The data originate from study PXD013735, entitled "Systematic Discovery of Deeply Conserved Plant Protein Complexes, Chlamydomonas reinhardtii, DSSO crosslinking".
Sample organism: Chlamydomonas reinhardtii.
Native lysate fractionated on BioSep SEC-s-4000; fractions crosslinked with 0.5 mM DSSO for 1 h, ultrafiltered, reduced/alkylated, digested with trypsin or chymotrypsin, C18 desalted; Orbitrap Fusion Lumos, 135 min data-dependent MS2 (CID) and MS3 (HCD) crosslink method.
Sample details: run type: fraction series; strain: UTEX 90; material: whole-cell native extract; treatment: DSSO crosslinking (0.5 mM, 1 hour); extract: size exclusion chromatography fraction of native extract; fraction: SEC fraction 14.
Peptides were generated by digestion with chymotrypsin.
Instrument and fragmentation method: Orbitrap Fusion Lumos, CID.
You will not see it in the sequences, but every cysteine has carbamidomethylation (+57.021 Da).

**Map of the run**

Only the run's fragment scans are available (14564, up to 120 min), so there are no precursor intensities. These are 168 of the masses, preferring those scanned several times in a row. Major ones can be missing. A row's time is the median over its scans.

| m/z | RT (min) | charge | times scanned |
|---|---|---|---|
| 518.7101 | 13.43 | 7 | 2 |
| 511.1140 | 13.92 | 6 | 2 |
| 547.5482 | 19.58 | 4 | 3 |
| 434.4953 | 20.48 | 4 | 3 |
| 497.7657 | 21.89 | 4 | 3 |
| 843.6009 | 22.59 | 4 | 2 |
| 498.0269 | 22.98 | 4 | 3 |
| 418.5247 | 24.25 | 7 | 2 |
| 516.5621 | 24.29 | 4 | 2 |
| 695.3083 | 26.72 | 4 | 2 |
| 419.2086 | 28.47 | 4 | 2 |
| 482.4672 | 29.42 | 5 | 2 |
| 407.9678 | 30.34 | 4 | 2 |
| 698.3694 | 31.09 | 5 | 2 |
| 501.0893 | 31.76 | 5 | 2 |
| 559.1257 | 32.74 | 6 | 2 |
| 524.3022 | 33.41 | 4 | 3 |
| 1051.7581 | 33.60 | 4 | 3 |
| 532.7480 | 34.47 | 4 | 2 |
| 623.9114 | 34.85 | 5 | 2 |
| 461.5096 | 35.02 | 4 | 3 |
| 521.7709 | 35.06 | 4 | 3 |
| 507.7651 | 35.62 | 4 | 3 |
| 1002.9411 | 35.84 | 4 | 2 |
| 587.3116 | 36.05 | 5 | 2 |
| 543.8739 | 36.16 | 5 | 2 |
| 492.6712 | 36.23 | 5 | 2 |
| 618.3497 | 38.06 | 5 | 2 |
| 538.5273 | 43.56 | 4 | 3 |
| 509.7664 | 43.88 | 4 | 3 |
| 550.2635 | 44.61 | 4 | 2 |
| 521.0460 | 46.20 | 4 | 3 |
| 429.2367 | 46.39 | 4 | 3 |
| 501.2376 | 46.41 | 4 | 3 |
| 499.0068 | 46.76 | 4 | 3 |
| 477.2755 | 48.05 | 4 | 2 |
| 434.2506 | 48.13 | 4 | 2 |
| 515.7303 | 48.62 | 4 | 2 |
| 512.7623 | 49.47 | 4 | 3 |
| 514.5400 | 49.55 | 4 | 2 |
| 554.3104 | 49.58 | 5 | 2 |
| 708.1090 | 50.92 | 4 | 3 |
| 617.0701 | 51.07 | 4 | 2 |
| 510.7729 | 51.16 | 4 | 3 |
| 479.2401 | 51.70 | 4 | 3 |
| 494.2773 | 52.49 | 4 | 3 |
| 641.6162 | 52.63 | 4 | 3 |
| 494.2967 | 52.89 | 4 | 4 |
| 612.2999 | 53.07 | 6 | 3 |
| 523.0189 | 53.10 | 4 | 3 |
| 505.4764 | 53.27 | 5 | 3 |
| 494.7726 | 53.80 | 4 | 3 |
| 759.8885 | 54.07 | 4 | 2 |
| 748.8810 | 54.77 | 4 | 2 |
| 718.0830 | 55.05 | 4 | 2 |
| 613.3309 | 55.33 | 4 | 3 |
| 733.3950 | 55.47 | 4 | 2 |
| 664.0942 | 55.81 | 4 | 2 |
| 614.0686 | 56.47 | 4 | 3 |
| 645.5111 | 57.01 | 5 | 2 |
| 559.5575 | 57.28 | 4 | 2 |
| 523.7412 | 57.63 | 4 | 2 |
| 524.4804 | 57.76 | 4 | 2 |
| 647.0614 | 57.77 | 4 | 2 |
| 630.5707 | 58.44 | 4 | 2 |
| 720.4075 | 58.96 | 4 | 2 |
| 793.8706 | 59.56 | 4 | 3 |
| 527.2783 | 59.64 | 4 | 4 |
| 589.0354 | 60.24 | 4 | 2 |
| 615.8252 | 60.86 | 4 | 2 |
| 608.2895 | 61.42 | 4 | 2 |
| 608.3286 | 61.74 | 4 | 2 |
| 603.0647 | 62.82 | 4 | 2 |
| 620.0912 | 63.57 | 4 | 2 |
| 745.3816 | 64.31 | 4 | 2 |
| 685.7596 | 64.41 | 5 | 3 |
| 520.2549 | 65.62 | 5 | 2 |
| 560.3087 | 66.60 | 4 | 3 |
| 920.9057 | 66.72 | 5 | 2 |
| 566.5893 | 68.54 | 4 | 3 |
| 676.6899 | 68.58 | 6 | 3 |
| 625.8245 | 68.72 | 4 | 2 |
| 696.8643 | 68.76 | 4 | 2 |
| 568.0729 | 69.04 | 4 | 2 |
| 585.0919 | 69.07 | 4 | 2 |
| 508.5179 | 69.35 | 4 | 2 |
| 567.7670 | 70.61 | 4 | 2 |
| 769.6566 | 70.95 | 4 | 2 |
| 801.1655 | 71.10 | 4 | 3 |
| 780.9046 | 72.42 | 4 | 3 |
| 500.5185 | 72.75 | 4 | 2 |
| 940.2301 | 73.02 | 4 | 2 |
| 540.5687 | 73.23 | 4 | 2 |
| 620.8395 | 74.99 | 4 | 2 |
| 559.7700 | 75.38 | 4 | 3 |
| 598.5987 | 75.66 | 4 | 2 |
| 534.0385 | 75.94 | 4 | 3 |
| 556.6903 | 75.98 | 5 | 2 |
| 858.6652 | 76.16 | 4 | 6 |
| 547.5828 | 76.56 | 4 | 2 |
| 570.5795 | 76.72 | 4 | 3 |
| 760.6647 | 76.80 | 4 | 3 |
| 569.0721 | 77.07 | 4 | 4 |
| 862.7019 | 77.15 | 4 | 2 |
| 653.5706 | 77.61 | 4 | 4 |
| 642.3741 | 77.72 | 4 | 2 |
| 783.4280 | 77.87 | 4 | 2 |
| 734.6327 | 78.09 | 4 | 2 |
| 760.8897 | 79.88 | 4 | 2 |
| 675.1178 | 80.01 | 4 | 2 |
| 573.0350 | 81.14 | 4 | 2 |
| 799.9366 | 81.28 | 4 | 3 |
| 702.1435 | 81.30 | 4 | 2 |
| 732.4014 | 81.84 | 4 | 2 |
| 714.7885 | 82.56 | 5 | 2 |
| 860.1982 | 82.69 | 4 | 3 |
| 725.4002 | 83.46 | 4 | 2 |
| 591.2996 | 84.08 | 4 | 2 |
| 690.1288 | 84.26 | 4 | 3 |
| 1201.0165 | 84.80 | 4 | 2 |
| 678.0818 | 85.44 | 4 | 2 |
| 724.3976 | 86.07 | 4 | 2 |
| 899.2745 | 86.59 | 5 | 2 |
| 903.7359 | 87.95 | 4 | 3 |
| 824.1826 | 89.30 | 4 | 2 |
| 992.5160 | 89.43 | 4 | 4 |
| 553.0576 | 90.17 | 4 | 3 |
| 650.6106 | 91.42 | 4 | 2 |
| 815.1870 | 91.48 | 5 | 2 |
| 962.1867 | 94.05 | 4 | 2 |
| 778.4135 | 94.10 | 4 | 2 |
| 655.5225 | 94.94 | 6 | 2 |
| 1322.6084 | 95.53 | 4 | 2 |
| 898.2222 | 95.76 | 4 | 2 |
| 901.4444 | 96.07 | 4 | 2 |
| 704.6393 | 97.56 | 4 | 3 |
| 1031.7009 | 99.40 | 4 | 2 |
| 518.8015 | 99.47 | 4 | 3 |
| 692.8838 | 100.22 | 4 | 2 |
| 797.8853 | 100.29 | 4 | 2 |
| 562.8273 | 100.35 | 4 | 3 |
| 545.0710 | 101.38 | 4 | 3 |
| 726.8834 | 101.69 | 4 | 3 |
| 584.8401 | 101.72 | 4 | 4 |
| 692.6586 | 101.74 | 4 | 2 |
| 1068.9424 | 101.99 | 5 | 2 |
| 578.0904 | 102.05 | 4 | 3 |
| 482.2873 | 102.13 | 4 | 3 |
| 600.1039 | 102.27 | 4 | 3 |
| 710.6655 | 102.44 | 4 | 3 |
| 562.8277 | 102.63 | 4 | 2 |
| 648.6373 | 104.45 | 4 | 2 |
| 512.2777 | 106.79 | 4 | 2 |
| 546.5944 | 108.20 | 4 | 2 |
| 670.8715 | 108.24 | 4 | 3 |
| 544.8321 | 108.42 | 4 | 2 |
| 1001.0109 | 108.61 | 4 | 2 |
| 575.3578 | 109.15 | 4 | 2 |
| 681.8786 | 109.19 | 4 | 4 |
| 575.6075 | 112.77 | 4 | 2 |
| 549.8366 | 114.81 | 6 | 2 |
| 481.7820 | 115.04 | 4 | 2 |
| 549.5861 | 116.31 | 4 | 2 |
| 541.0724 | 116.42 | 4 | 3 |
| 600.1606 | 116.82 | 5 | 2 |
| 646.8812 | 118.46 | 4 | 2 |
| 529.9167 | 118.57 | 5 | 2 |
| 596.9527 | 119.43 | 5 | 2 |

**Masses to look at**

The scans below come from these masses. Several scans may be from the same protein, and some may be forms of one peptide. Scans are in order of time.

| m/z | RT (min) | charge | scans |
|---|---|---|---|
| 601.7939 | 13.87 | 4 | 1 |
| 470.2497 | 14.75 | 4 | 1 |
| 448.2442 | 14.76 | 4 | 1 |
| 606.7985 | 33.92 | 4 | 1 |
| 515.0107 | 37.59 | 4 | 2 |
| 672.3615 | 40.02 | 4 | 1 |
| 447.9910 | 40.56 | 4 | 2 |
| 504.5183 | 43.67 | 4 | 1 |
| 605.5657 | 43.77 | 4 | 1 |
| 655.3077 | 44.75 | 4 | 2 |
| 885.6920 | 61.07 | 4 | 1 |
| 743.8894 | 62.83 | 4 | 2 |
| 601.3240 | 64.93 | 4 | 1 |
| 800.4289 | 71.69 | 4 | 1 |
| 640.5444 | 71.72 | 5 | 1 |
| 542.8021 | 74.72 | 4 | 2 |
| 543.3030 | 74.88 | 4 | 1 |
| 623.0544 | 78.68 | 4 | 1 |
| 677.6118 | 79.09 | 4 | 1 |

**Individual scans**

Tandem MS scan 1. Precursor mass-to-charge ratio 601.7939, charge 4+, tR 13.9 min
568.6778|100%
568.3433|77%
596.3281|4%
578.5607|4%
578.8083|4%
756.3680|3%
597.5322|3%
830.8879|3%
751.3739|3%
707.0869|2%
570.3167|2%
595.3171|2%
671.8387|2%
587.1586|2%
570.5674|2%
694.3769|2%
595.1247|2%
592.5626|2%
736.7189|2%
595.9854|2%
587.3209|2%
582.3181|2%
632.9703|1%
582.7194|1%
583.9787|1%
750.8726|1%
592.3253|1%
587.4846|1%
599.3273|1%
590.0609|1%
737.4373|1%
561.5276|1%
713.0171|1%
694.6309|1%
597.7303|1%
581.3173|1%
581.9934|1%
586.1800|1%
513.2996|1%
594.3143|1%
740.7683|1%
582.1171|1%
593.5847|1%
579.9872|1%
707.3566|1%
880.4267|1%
Explained peaks:
  597.53 p-NH3(4+)
  632.97 y16(3+)
  671.84 y11(2+)
  707.36 y12(2+)
  750.87 y13(2+)
  756.37 y19(3+)
  830.89 y14(2+)
  880.43 y15(2+)
Matches:
1. HNQKHVCSACGYPAARKRTY (confidence 90%)

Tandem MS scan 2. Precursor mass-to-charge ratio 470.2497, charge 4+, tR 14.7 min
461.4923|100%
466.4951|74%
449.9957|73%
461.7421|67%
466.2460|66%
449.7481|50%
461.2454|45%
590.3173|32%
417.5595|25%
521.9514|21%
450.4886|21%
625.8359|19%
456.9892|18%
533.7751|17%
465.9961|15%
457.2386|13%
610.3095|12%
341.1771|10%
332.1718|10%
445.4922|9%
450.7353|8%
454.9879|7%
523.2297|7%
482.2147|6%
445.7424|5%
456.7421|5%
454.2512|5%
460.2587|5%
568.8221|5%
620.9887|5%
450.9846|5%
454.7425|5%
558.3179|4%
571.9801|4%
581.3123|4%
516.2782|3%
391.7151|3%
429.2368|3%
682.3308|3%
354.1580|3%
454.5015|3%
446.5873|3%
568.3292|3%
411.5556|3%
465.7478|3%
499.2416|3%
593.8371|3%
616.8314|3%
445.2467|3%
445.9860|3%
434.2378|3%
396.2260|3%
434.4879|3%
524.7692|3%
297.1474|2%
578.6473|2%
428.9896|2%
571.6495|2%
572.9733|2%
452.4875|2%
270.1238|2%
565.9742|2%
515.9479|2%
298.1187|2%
Explained peaks:
  298.12 b2-NH3
  341.18 b6-H2O(2+)
  354.16 b3-H2O
  391.72 y15(4+)
  417.56 y12(3+)
  454.25 p-CH4SO(4+)
  454.50 p-CH4SO(4+) 13C
  460.26 y13(3+)
  465.75 p-H2O(4+)
  466.00 p-NH3(4+)
  482.21 b4-H2O
  521.95 y15(3+)
  523.23 y5
  524.77 y10-H2O(2+)
  533.78 y10(2+)
  558.32 y11-CH4SO(2+)
  568.33 b10-H2O(2+)
  568.82 b10-NH3(2+)
  571.65 b16(3+)
  571.98 b16(3+) 13C
  581.31 y11-H2O(2+)
  590.32 y11(2+)
  593.84 y12-CH4SO(2+)
  610.31 b5-H2O
  616.83 y12-H2O(2+)
  625.84 y12(2+)
  682.33 b6-NH3
Matches:
1. QWGQKAIGRKTTGSGRM(ox) (confidence 90%)

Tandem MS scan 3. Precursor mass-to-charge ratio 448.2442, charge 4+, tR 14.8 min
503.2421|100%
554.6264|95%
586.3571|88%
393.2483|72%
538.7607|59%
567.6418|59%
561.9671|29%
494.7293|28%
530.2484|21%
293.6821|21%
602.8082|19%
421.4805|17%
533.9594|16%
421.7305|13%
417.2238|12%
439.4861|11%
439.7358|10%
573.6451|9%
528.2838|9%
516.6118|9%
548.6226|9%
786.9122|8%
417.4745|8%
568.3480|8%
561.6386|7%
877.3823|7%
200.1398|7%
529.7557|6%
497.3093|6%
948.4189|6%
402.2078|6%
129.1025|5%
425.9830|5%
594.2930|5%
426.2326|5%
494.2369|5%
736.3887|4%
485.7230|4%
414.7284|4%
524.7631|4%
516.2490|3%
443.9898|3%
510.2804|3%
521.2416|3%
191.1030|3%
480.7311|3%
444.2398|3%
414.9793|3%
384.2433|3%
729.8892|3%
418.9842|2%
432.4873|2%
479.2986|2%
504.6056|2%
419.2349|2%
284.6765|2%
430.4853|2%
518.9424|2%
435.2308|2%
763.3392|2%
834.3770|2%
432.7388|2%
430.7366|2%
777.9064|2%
Explained peaks:
  191.10 y2
  200.14 internal AK
  284.68 y6-H2O(2+)
  293.68 y6(2+)
  384.24 y8-H2O(2+)
  393.25 y8(2+)
  402.21 b11(3+)
  426.23 internal EAKP
  443.99 p-NH3(4+)
  444.24 p-NH3(4+) 13C
  494.24 b9-H2O(2+)
  494.73 b9-NH3(2+)
  497.31 internal PKVAT
  503.24 b9(2+)
  510.28 b14(3+)
  516.61 y15(3+)
  529.76 b10-H2O(2+)
  530.25 b10-NH3(2+)
  533.96 b15(3+)
  538.76 b10(2+)
  554.63 y16(3+)
  567.64 b16(3+)
  568.35 y6-H2O
  586.36 y6
  594.29 b11-NH3(2+)
  602.81 b11(2+)
Matches:
1. KNGFREGSEAKPKVATA (confidence 99%)

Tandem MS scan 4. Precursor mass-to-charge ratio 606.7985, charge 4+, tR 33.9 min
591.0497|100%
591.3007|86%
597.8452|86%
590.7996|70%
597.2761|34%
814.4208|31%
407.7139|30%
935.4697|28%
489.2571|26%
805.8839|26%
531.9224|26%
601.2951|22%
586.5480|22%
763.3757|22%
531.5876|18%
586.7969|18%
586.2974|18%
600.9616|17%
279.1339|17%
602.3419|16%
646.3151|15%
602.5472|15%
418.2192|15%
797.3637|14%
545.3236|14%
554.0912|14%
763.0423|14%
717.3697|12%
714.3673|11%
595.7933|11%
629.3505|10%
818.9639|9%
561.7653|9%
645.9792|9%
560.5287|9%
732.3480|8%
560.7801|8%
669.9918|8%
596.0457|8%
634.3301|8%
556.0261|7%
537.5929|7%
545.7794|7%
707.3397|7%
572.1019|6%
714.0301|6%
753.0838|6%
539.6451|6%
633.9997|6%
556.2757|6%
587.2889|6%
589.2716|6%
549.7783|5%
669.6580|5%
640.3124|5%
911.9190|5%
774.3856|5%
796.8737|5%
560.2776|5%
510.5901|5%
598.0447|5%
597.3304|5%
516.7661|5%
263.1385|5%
Explained peaks:
  407.71 y7(2+)
  418.22 y3
  489.26 y4
  537.59 b14(3+)
  590.80 p-CH4SO(4+)
  591.05 p-CH4SO(4+) 13C
  591.30 p-CH4SO(4+) 13C2
  602.34 y5
  602.55 p-NH3(4+)
  634.33 y12-NH3(2+)
  645.98 b17(3+)
  646.32 b17(3+) 13C
  669.66 b18(3+)
  669.99 b18(3+) 13C
  714.03 y19(3+)
  714.37 y19(3+) 13C
  717.37 y6
  763.04 y20(3+)
  763.38 y20(3+) 13C
  796.87 b14-H2O(2+)
  797.36 b14-NH3(2+)
  805.88 b14(2+)
  814.42 y7
  911.92 b16(2+)
Matches:
1. HM(ox)ERLAEQEKSGPTPDIAGRW (confidence 90%)

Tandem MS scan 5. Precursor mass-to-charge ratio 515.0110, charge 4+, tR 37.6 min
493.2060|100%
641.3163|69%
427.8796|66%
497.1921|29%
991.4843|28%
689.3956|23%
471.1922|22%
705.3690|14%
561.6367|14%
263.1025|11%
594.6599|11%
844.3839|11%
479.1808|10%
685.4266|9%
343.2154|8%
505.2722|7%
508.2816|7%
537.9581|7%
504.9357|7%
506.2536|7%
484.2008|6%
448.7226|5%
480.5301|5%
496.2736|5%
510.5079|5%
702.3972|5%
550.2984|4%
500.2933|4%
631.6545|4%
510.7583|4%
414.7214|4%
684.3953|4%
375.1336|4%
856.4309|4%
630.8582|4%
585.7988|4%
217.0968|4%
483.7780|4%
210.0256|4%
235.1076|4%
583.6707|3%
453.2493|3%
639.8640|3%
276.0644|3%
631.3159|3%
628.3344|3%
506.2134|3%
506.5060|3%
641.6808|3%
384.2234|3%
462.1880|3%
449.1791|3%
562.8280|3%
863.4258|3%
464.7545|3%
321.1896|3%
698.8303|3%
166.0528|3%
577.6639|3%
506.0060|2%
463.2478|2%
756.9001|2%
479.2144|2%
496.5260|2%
Explained peaks:
  276.06 b2
  375.13 b3
  504.94 y14(3+)
  505.27 y14(3+) 13C
  510.51 p-H2O(4+)
  510.76 p-NH3(4+)
  537.96 y15(3+)
  561.64 y16(3+)
  594.66 y17(3+)
  628.33 y11(2+)
  631.32 b18(3+)
  631.65 b18(3+) 13C
  756.90 y14(2+)
Matches:
1. CDVAVASVEHTQRGGPVKF (confidence 90%)

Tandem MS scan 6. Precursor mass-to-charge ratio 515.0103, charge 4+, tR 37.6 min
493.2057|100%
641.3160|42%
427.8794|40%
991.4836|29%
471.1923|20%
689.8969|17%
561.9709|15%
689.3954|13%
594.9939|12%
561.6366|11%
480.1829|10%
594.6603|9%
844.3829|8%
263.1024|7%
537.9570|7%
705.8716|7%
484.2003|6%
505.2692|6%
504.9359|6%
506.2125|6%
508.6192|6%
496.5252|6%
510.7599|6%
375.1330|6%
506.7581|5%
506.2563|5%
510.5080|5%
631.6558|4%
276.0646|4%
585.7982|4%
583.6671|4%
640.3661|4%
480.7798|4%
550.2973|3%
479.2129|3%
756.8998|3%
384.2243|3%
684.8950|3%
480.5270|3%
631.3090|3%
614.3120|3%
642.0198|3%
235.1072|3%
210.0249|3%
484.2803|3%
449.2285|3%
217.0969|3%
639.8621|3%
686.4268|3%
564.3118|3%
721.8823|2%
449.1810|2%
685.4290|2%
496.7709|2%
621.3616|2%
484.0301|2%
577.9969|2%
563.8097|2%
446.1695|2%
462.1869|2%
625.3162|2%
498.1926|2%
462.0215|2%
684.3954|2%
The same precursor as scan 5 and at about the same time. Shared peaks include scan 5's b2, b3, y14(2+), y14(3+), y15(3+), y16(3+) and y17(3+).
Explained peaks:
  276.06 b2
  375.13 b3
  446.17 b4
  504.94 y14(3+)
  505.27 y14(3+) 13C
  510.51 p-H2O(4+)
  510.76 p-H2O(4+) 13C
  537.96 y15(3+)
  561.64 y16(3+)
  561.97 y16(3+) 13C
  563.81 y10(2+)
  564.31 y10(2+) 13C
  594.66 y17(3+)
  594.99 y17(3+) 13C
  756.90 y14(2+)
Matches:
1. CDVAVASVEHTQRGGPVKF (confidence 90%)

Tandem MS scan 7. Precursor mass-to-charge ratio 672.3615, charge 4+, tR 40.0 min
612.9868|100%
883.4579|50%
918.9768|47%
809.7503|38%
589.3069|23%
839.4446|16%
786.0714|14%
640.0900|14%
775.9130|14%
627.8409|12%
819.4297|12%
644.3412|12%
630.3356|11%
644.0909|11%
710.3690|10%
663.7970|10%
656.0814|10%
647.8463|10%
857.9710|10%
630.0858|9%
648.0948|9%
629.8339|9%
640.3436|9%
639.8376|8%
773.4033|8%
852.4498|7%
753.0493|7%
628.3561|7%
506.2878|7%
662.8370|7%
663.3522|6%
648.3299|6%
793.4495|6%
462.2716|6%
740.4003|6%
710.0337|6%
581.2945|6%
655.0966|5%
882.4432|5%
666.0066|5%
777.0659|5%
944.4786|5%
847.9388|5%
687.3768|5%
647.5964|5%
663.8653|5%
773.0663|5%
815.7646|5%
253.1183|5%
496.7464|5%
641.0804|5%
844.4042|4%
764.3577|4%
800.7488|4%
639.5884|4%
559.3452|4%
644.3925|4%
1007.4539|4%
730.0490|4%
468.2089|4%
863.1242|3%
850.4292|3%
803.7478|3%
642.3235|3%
Explained peaks:
  559.35 y5
  629.83 y22(4+)
  630.09 y22(4+) 13C
  630.34 y22(4+) 13C2
  647.60 y23(4+)
  647.85 y23(4+) 13C
  648.09 y23(4+) 13C2
  710.03 b19(3+)
  710.37 b19(3+) 13C
  730.05 y19(3+)
  753.05 b20(3+)
  773.07 y20(3+)
  773.40 y20(3+) 13C
  786.07 b21(3+)
  793.45 y14(2+)
  809.75 b22(3+)
  815.76 y21(3+)
  839.44 y22(3+)
  844.40 b8
  852.45 b23(3+)
  857.97 y15(2+)
  863.12 y23(3+)
Matches:
1. VAAKEESEKEAVQRKSLEDEVAKL (confidence 99%)

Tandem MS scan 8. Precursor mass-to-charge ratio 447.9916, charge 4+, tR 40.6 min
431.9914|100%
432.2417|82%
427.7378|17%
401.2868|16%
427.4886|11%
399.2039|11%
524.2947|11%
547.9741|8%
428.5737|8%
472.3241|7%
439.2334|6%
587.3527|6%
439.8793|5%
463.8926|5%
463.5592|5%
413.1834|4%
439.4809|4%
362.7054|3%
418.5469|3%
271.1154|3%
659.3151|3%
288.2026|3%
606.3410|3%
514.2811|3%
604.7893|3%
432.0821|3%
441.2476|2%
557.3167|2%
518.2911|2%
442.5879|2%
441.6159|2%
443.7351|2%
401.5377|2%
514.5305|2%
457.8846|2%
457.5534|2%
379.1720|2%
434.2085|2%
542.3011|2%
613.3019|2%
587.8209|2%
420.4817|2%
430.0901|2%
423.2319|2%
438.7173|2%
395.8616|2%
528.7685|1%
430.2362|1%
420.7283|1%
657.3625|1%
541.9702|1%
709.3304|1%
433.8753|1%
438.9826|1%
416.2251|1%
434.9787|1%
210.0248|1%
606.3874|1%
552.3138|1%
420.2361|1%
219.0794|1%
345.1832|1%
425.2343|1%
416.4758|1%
Explained peaks:
  219.08 b2
  288.20 y2
  401.29 y3
  401.54 b10(3+)
  431.99 p-CH4SO(4+)
  432.24 p-CH4SO(4+) 13C
  439.88 b11(3+)
  443.74 p-NH3(4+)
  463.56 b12(3+)
  463.89 b12(3+) 13C
  472.32 y4
  524.29 y13(3+)
  528.77 b9-H2O(2+)
  547.97 y14(3+)
  587.35 y5
  657.36 y11(2+)
  659.32 b11(2+)
Matches:
1. M(ox)ATRPPKFEQDAIRL (confidence 99%)

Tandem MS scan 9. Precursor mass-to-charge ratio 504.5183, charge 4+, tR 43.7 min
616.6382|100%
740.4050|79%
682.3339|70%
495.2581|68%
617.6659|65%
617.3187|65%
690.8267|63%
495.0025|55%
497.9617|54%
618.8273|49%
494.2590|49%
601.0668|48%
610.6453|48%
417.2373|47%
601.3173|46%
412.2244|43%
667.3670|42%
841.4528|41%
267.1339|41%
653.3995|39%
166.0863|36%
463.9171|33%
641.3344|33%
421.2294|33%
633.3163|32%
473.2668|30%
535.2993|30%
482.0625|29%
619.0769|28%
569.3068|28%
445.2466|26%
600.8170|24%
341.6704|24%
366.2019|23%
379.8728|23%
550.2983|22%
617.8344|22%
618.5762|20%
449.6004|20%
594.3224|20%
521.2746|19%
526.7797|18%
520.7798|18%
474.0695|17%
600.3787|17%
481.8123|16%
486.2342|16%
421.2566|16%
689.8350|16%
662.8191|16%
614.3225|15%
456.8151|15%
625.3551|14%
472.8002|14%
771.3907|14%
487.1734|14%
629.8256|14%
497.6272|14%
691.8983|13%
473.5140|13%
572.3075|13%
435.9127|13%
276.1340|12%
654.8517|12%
Explained peaks:
  166.09 y1
  341.67 y5(2+)
  379.87 b11(3+)
  412.22 b12(3+)
  421.26 y3
  445.25 b13(3+)
  494.26 b14(3+)
  520.78 b10(2+)
  535.30 y4
  569.31 b11(2+)
  594.32 y16(3+)
  617.83 b12(2+)
  667.37 b13(2+)
  682.33 y5
Matches:
1. SFPHAKISTAPPVM(ox)NRVF (confidence 90%)

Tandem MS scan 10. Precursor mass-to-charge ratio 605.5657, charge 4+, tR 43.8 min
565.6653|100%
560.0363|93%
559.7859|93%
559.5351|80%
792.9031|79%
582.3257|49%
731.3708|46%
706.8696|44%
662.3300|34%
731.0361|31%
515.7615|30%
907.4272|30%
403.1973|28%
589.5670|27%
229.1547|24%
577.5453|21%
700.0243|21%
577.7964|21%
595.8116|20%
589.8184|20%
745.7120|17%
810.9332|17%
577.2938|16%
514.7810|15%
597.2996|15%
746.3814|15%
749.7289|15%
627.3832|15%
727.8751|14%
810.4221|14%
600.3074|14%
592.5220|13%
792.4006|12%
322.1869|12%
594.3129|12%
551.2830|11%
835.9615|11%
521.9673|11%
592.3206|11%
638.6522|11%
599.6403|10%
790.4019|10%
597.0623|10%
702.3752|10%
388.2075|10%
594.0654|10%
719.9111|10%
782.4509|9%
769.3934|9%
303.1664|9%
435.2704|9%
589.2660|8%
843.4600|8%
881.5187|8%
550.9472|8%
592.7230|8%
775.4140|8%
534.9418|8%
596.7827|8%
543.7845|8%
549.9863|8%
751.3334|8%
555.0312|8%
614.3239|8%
Explained peaks:
  229.15 y2
  322.19 b3
  435.27 b4
  559.54 y20(4+)
  559.79 y20(4+) 13C
  560.04 y20(4+) 13C2
  577.29 y21(4+)
  577.55 y21(4+) 13C
  577.80 y21(4+) 13C2
  589.57 p-CH4SO(4+)
  589.82 p-CH4SO(4+) 13C
  600.31 y16(3+)
  638.65 y17(3+)
  662.33 y18(3+)
  700.02 y19(3+)
  727.88 y12(2+)
  731.04 b20(3+)
  731.37 b20(3+) 13C
  745.71 y20(3+)
  769.39 y21(3+)
  775.41 y13-H2O(2+)
Matches:
1. IAHLADSGSLDM(ox)IKEAQTRHPL (confidence 85%)
2. other (confidence 15%)

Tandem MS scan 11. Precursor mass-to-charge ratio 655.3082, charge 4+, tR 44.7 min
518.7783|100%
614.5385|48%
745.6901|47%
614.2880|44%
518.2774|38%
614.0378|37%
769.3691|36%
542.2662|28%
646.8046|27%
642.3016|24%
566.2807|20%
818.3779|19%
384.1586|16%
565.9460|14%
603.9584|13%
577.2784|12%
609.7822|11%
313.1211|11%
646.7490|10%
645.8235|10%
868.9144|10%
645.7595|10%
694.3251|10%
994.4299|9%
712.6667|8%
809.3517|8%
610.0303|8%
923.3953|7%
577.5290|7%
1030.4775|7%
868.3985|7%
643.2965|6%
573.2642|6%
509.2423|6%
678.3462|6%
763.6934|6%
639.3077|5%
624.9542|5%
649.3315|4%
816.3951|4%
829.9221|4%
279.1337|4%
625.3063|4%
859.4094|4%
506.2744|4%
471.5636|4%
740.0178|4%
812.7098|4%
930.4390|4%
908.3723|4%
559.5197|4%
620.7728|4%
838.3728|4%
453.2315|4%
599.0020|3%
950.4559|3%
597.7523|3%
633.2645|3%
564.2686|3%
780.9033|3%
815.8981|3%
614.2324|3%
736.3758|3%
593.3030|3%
Explained peaks:
  313.12 y2
  384.16 y3
  509.24 b13(3+)
  542.27 b14(3+)
  565.95 b15(3+)
  566.28 b15(3+) 13C
  603.96 b16(3+)
  639.31 p-CH4SO(4+)
  642.30 b17(3+)
  694.33 y6
  712.67 b19(3+)
  745.69 b20(3+)
  769.37 b21(3+)
  809.35 y7
  818.38 b22(3+)
  923.40 y8
  994.43 y9
Matches:
1. RRTM(ox)EDAHVAEVNVANDPNVAM(ox)F (confidence 90%)

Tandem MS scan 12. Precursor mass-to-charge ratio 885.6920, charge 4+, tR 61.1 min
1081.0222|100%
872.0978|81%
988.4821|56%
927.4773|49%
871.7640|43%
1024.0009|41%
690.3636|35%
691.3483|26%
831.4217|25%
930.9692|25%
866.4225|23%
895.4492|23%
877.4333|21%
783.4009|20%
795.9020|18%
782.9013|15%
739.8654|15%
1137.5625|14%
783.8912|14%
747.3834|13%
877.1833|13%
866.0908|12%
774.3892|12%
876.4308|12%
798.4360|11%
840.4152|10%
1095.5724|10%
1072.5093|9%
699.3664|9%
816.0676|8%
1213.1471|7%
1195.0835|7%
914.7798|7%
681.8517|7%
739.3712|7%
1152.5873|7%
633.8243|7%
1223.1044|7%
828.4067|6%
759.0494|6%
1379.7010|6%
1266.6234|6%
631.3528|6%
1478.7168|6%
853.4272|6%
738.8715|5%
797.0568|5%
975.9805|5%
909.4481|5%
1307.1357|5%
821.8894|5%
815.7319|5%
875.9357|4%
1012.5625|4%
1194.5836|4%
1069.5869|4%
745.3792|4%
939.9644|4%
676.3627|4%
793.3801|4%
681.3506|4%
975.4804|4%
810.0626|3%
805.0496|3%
Explained peaks:
  633.82 b12(2+)
  681.35 b6-H2O
  681.85 b13-NH3(2+)
  690.36 b13(2+)
  699.37 b6
  738.87 b14-NH3(2+)
  739.37 b14-NH3(2+) 13C
  745.38 y12(2+)
  747.38 b14(2+)
  774.39 b15-NH3(2+)
  782.90 b15(2+)
  783.40 b15(2+) 13C
  795.90 y13(2+)
  798.44 b7
  815.73 y22(3+)
  816.07 y22(3+) 13C
  831.42 y14(2+)
  840.42 b16(2+)
  871.76 y24(3+)
  872.10 y24(3+) 13C
  875.94 b17(2+)
  895.45 y15(2+)
  914.78 y25(3+)
  927.48 b8
  930.97 y16(2+)
  939.96 b18(2+)
  975.48 b19(2+)
  975.98 b19(2+) 13C
  988.48 y17(2+)
  1024.00 y18(2+)
  1072.51 y19-NH3(2+)
  1081.02 y19(2+)
  1095.57 b10
  1137.56 y20(2+)
  1152.59 b11
  1194.58 y21(2+)
  1195.08 b23-NH3(2+)
  1223.10 y22(2+)
  1266.62 b12
  1307.14 y24(2+)
  1478.72 y27(2+)
Matches:
1. VKLENDVEPAGNLNADAQATNLQEAERQRQAF (confidence 90%)

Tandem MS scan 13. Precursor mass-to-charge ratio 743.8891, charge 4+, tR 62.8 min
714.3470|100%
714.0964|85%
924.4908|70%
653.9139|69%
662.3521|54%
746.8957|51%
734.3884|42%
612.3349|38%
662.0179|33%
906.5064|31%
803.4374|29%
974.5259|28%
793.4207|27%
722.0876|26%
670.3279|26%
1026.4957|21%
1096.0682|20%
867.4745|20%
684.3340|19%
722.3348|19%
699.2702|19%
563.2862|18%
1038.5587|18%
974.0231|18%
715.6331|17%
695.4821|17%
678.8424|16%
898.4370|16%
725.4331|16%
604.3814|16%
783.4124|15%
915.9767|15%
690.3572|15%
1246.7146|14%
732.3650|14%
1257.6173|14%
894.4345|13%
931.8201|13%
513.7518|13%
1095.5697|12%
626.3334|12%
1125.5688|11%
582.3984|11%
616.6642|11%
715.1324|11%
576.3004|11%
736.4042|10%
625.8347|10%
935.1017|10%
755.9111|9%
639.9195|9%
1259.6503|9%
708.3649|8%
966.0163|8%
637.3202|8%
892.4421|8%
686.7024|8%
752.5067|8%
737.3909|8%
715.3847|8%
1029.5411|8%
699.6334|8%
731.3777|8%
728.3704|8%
Explained peaks:
  513.75 b10(2+)
  563.29 b11(2+)
  576.30 y10(2+)
  616.66 y16(3+)
  625.83 y11(2+)
  626.33 y11(2+) 13C
  670.33 b7
  684.33 b13(2+)
  690.36 y12(2+)
  715.13 y26(4+)
  715.38 y26(4+) 13C
  715.63 y26(4+) 13C2
  732.37 b14-NH3(2+)
  746.90 y13(2+)
  783.41 b8
  803.44 y14(2+)
  867.47 y15(2+)
  898.44 b9
  915.98 y16-NH3(2+)
  924.49 y16(2+)
  974.02 y17(2+)
  974.53 y17(2+) 13C
  1026.50 b10
  1029.54 y18-NH3(2+)
  1095.57 y19(2+)
  1096.07 y19(2+) 13C
  1125.57 b11
Matches:
1. DGRVAGNIDQVNQILEVGSRQEGARKY (confidence 90%)

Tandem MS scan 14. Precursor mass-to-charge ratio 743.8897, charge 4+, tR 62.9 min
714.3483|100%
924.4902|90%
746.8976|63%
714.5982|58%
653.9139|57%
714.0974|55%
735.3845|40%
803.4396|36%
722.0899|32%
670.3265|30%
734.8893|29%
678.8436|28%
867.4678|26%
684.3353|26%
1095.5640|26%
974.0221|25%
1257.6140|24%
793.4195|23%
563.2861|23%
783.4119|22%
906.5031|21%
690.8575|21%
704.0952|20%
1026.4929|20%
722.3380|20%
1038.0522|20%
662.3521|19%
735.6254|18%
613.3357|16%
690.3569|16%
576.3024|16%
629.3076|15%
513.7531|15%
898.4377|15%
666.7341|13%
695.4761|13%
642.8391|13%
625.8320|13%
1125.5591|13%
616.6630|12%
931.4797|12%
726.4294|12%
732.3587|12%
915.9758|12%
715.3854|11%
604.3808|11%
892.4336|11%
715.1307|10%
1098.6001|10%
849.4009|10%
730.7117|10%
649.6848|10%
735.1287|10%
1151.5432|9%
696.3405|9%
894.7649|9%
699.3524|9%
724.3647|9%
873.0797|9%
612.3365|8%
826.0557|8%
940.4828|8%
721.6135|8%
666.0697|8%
The same precursor as scan 13 and at about the same time. The peaks in common include that scan's y13(2+), y14(2+), y15(2+), y16(2+), y16(3+), y17(2+), y19(2+) and y26(4+).
Explained peaks:
  513.75 b10(2+)
  563.29 b11(2+)
  576.30 y10(2+)
  616.66 y16(3+)
  625.83 y11(2+)
  649.68 y17(3+)
  670.33 b7
  684.34 b13(2+)
  690.36 y12(2+)
  690.86 y12(2+) 13C
  715.13 y26(4+)
  715.39 y26(4+) 13C
  730.71 y19(3+)
  732.36 b14-NH3(2+)
  746.90 y13(2+)
  783.41 b8
  803.44 y14(2+)
  867.47 y15(2+)
  898.44 b9
  915.98 y16-NH3(2+)
  924.49 y16(2+)
  931.48 b18-NH3(2+)
  974.02 y17(2+)
  1026.49 b10
  1038.05 y18(2+)
  1095.56 y19(2+)
  1125.56 b11
Matches:
1. DGRVAGNIDQVNQILEVGSRQEGARKY (confidence 90%)

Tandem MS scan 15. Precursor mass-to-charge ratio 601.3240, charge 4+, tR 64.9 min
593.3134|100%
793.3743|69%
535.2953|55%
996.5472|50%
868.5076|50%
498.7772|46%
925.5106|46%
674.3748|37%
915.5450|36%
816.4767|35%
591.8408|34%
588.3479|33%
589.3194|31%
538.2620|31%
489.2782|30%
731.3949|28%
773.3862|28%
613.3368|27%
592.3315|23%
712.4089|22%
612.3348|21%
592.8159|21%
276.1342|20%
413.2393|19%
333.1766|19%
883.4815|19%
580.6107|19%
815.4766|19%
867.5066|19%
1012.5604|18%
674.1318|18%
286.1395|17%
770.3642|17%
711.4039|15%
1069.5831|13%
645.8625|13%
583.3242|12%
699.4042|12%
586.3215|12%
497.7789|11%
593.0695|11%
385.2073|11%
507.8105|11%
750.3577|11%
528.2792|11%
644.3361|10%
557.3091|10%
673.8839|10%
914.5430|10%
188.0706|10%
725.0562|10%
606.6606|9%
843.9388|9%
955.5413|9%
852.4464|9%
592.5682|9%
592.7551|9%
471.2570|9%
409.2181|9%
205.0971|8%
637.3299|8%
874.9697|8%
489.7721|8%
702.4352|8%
Explained peaks:
  409.22 y3
  471.26 b9(2+)
  528.28 b10(2+)
  538.26 y4
  586.32 b5
  589.32 y10(2+)
  613.34 b12(2+)
  637.33 y5
  645.86 y11(2+)
  674.37 y12(2+)
  699.40 b6
  725.06 y20(3+)
  731.39 y13(2+)
  843.94 y16-NH3(2+)
  852.45 y16(2+)
  874.97 b17-NH3(2+)
  883.48 b17(2+)
Matches:
1. TKLNELGGQNGIGRVDLVESRF (confidence 90%)

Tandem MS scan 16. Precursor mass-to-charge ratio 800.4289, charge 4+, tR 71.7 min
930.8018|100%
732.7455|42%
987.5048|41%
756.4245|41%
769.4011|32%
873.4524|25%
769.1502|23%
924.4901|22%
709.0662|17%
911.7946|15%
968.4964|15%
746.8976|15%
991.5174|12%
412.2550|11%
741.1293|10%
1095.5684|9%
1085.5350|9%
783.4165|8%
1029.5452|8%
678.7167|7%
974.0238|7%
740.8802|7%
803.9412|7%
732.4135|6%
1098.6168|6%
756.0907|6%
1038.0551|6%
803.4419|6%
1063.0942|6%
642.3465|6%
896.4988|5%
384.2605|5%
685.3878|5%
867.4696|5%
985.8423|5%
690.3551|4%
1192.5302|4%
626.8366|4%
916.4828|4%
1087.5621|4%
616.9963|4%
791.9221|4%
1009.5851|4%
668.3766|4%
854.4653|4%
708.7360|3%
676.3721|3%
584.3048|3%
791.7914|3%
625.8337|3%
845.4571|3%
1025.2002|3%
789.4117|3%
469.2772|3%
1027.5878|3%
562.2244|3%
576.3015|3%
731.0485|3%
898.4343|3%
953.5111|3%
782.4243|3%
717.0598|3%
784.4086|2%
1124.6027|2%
Relative to scan 14, the neutral mass is about 226.16 Da heavier. Shared peaks include scan 14's y12(2+), y13(2+), y14(2+), y15(2+), y16(2+), y17(2+), y18(2+) and y19(2+). Moved by the same mass, divided by the ion's charge: scan 14's b7 to 896.50 (b9 here), b8 to 1009.59 (b10 here), b9 to 1124.60 (b11 here), b10(2+) to 626.84 (b12(2+) here), b11(2+) to 676.37 (b13(2+) here).
Explained peaks:
  469.28 internal NQIL
  576.30 y10(2+)
  625.83 y11(2+)
  626.84 b12(2+)
  676.37 b13(2+)
  690.36 y12(2+)
  746.90 y13(2+)
  803.44 y14(2+)
  803.94 y14(2+) 13C
  845.46 b16-NH3(2+)
  867.47 y15(2+)
  896.50 b9
  924.49 y16(2+)
  974.02 y17(2+)
  991.52 y27(3+)
  1009.59 b10
  1029.55 y18-NH3(2+)
  1038.06 y18(2+)
  1095.57 y19(2+)
  1124.60 b11
Matches:
1. ILDGRVAGNIDQVNQILEVGSRQEGARKY (confidence 90%)

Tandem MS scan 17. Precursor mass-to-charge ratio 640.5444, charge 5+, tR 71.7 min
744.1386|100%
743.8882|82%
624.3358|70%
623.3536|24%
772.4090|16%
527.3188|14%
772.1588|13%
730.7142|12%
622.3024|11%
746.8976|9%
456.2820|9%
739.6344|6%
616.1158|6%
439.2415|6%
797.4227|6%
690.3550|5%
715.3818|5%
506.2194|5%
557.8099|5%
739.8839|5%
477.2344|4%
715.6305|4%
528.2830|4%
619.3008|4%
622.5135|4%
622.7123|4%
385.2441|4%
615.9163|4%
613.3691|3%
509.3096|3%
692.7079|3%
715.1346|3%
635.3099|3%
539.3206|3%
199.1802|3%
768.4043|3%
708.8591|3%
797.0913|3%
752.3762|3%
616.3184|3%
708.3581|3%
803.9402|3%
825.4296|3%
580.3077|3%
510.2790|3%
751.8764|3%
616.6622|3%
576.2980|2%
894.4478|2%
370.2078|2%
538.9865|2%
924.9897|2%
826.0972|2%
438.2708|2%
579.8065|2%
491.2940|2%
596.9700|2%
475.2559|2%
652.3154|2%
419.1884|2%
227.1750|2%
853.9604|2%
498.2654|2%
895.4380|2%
The same neutral mass as scan 16, at another charge and at about the same time. The peaks in common include that scan's y10(2+), y12(2+) and y13(2+).
Explained peaks:
  199.18 a2
  227.18 b2
  498.27 y13(3+)
  576.30 y10(2+)
  616.66 y16(3+)
  690.36 y12(2+)
  730.71 y19(3+)
  746.90 y13(2+)
  768.40 y20(3+)
  797.42 b15(2+)
  825.43 y22(3+)
  853.96 b16(2+)
Matches:
1. ILDGRVAGNIDQVNQILEVGSRQEGARKY (confidence 90%)

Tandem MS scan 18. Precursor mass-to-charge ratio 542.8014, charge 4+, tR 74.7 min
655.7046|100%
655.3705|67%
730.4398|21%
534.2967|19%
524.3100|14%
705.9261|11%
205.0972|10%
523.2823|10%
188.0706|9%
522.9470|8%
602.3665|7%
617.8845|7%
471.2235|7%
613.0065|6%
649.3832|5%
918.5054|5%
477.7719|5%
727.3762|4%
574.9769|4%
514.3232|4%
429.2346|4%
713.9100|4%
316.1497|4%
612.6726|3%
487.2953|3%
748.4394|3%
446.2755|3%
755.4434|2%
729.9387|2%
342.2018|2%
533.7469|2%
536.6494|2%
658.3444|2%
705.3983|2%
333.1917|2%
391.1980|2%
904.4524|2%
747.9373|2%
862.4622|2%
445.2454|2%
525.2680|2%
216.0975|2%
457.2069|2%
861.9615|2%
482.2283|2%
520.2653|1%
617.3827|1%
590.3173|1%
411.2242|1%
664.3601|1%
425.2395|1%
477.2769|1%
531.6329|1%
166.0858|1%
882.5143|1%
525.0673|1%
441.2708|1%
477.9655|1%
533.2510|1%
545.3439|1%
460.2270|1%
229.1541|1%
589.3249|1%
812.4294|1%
Explained peaks:
  205.10 y1
  333.19 y2
  446.28 y3
  522.95 b15(3+)
  523.28 b15(3+) 13C
  545.34 y4
  574.98 b17(3+)
  602.37 y5
  612.67 b18(3+)
  613.01 b18(3+) 13C
  655.37 b19(3+)
  655.70 b19(3+) 13C
  727.38 b14(2+)
  812.43 b16(2+)
  861.96 b17(2+)
  862.46 b17(2+) 13C
  918.51 b18(2+)
Matches:
1. GLKDPARPFPTGSELGVLKW (confidence 90%)

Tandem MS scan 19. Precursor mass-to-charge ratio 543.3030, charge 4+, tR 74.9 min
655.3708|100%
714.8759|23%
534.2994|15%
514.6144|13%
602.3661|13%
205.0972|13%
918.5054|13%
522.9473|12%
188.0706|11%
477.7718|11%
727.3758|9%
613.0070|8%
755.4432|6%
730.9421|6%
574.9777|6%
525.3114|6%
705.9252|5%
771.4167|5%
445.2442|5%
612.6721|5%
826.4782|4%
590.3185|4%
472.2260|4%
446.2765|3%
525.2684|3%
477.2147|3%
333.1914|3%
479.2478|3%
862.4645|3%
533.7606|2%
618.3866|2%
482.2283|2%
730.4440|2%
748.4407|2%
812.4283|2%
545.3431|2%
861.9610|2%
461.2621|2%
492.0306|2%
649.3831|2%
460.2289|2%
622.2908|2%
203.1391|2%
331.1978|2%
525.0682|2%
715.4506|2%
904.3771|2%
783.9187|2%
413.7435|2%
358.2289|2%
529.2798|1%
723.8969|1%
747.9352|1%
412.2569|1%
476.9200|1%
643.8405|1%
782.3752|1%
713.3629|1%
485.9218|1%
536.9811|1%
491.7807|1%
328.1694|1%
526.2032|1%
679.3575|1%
Explained peaks:
  205.10 y1
  333.19 y2
  358.23 y6(2+)
  413.74 y7-H2O(2+)
  446.28 y3
  491.78 b9(2+)
  522.95 b15(3+)
  545.34 y4
  574.98 b17(3+)
  602.37 y5
  612.67 b18(3+)
  613.01 b18(3+) 13C
  655.37 b19(3+)
  715.45 y6
  727.38 b14(2+)
  783.92 b15(2+)
  812.43 b16(2+)
  826.48 y7-H2O
  861.96 b17(2+)
  862.46 b17(2+) 13C
  918.51 b18(2+)
Matches:
1. GLKDPARPFPTGSELGVLKW isolated at M+2 (confidence 90%)

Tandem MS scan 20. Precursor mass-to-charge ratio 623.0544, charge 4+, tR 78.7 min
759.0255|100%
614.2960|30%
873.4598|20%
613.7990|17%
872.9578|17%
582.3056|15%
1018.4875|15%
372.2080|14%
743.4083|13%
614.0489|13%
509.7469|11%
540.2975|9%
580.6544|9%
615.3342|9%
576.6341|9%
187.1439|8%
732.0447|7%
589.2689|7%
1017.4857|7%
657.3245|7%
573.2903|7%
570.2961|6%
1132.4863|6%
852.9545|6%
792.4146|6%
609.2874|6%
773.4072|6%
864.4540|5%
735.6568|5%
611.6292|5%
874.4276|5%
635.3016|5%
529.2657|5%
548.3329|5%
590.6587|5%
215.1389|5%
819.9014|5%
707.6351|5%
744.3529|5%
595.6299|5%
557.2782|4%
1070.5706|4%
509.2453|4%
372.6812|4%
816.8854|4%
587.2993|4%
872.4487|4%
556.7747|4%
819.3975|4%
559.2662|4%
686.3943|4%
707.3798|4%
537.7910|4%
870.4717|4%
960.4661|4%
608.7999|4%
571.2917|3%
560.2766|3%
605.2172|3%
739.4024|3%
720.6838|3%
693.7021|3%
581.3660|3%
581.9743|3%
Explained peaks:
  187.14 a2
  215.14 b2
  372.68 y6(2+)
  570.30 y4
  595.63 y15(3+)
  608.80 y10(2+)
  611.63 b16(3+)
  657.32 y5
  720.68 y18(3+)
  744.35 y6
  759.03 y19(3+)
  816.89 b14(2+)
  960.47 b17(2+)
Matches:
1. TIDCSKPVEDKIMDISSFEKF (confidence 90%)

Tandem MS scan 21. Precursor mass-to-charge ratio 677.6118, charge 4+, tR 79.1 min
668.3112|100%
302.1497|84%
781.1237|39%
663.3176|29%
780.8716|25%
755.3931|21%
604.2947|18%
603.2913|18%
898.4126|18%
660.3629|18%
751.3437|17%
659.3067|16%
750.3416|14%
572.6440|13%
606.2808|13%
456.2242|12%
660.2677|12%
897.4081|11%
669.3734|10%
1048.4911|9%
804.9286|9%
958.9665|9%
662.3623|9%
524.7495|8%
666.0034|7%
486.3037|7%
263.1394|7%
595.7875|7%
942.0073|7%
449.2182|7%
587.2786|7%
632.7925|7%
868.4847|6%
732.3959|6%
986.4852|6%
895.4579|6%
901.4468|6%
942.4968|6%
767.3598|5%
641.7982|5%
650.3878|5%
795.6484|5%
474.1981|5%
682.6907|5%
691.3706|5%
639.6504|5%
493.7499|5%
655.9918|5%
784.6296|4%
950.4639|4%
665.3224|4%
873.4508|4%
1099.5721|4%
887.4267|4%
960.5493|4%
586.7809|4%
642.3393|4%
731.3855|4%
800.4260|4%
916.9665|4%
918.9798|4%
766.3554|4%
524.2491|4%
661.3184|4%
Explained peaks:
  493.75 b10(2+)
  662.36 y6
  682.69 b19(3+)
  755.39 y13(2+)
  800.43 b8
  804.93 y14(2+)
  918.98 y16(2+)
  942.01 b18(2+)
  986.49 b10
  1099.57 b11
Matches:
1. VTDRSGLAADLVEAAERKYPGRVSF (confidence 90%)

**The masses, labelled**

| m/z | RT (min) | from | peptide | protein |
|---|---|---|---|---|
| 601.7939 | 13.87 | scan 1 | HNQKHVCSACGYPAARKRTY | Ribosomal protein L37 (A8IBG1) |
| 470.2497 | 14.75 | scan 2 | QWGQKAIGRKTTGSGRM(ox) | Ribosomal protein L37 (A8IBG1) |
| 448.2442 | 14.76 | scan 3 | KNGFREGSEAKPKVATA | Ribosomal protein L37 (A8IBG1) |
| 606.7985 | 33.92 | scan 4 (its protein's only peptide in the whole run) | HM(ox)ERLAEQEKSGPTPDIAGRW | Plastid lipid-associated protein/fibrillin conserved domain-containing protein (A8IVP7) (rests on one peptide) |
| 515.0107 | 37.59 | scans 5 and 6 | CDVAVASVEHTQRGGPVKF | Coatomer subunit delta (A8I901) |
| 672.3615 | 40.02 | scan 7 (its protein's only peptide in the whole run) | VAAKEESEKEAVQRKSLEDEVAKL | Uncharacterized protein (A0A2K3D8U2) (rests on one peptide) |
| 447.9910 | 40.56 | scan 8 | M(ox)ATRPPKFEQDAIRL | allantoinase (A8IWA3) |
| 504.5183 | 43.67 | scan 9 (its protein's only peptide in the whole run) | SFPHAKISTAPPVM(ox)NRVF | ATP-dependent Clp protease proteolytic subunit (A0A2K3CXW8) (rests on one peptide) |
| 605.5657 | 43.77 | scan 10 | IAHLADSGSLDM(ox)IKEAQTRHPL | allantoinase (A8IWA3) |
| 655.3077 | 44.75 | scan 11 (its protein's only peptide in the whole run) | RRTM(ox)EDAHVAEVNVANDPNVAM(ox)F | protein-serine/threonine phosphatase (A8J4N7) (rests on one peptide) |
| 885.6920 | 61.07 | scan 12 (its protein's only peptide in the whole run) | VKLENDVEPAGNLNADAQATNLQEAERQRQAF | Uncharacterized protein (A8JF62) (rests on one peptide) |
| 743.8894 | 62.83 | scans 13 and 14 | DGRVAGNIDQVNQILEVGSRQEGARKY | COP9 signalosome complex subunit 2 (A0A2K3E6P1) |
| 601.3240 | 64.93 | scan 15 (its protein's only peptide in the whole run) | TKLNELGGQNGIGRVDLVESRF | argininosuccinate synthase (A8J506) (rests on one peptide) |
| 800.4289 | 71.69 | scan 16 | ILDGRVAGNIDQVNQILEVGSRQEGARKY | COP9 signalosome complex subunit 2 (A0A2K3E6P1) |
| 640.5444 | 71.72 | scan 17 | ILDGRVAGNIDQVNQILEVGSRQEGARKY | COP9 signalosome complex subunit 2 (A0A2K3E6P1) |
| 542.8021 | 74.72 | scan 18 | GLKDPARPFPTGSELGVLKW | Coatomer subunit delta (A8I901) |
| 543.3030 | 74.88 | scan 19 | GLKDPARPFPTGSELGVLKW isolated at M+2 | Coatomer subunit delta (A8I901) |
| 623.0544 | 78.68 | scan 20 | TIDCSKPVEDKIMDISSFEKF | Large ribosomal subunit protein eL22 (A8JI94) |
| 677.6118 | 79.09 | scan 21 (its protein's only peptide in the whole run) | VTDRSGLAADLVEAAERKYPGRVSF | FAD-binding domain-containing protein (A0A2K3D846) (rests on one peptide) |

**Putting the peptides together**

- Scans 1, 2 and 3: 3 peptides of Ribosomal protein L37 (CHLRE_10g430400v5, A8IBG1). These scans cover residues 31-67 and 78-94 of its 94 residues.
- Scans 5, 6, 18 and 19: 2 peptides of Coatomer subunit delta (CHLRE_02g089100v5, A8I901). These scans cover residues 345-364 and 479-497 of its 511 residues.
- Scans 8 and 10: 2 peptides of allantoinase (CHLRE_13g592050v5, A8IWA3). These scans cover residues 264-278 and 298-319 of its 512 residues.
- Scans 13, 14, 16 and 17: 2 peptides of COP9 signalosome complex subunit 2 (CHLRE_01g030800v5, A0A2K3E6P1). These scans cover residues 388-416 of its 442 residues.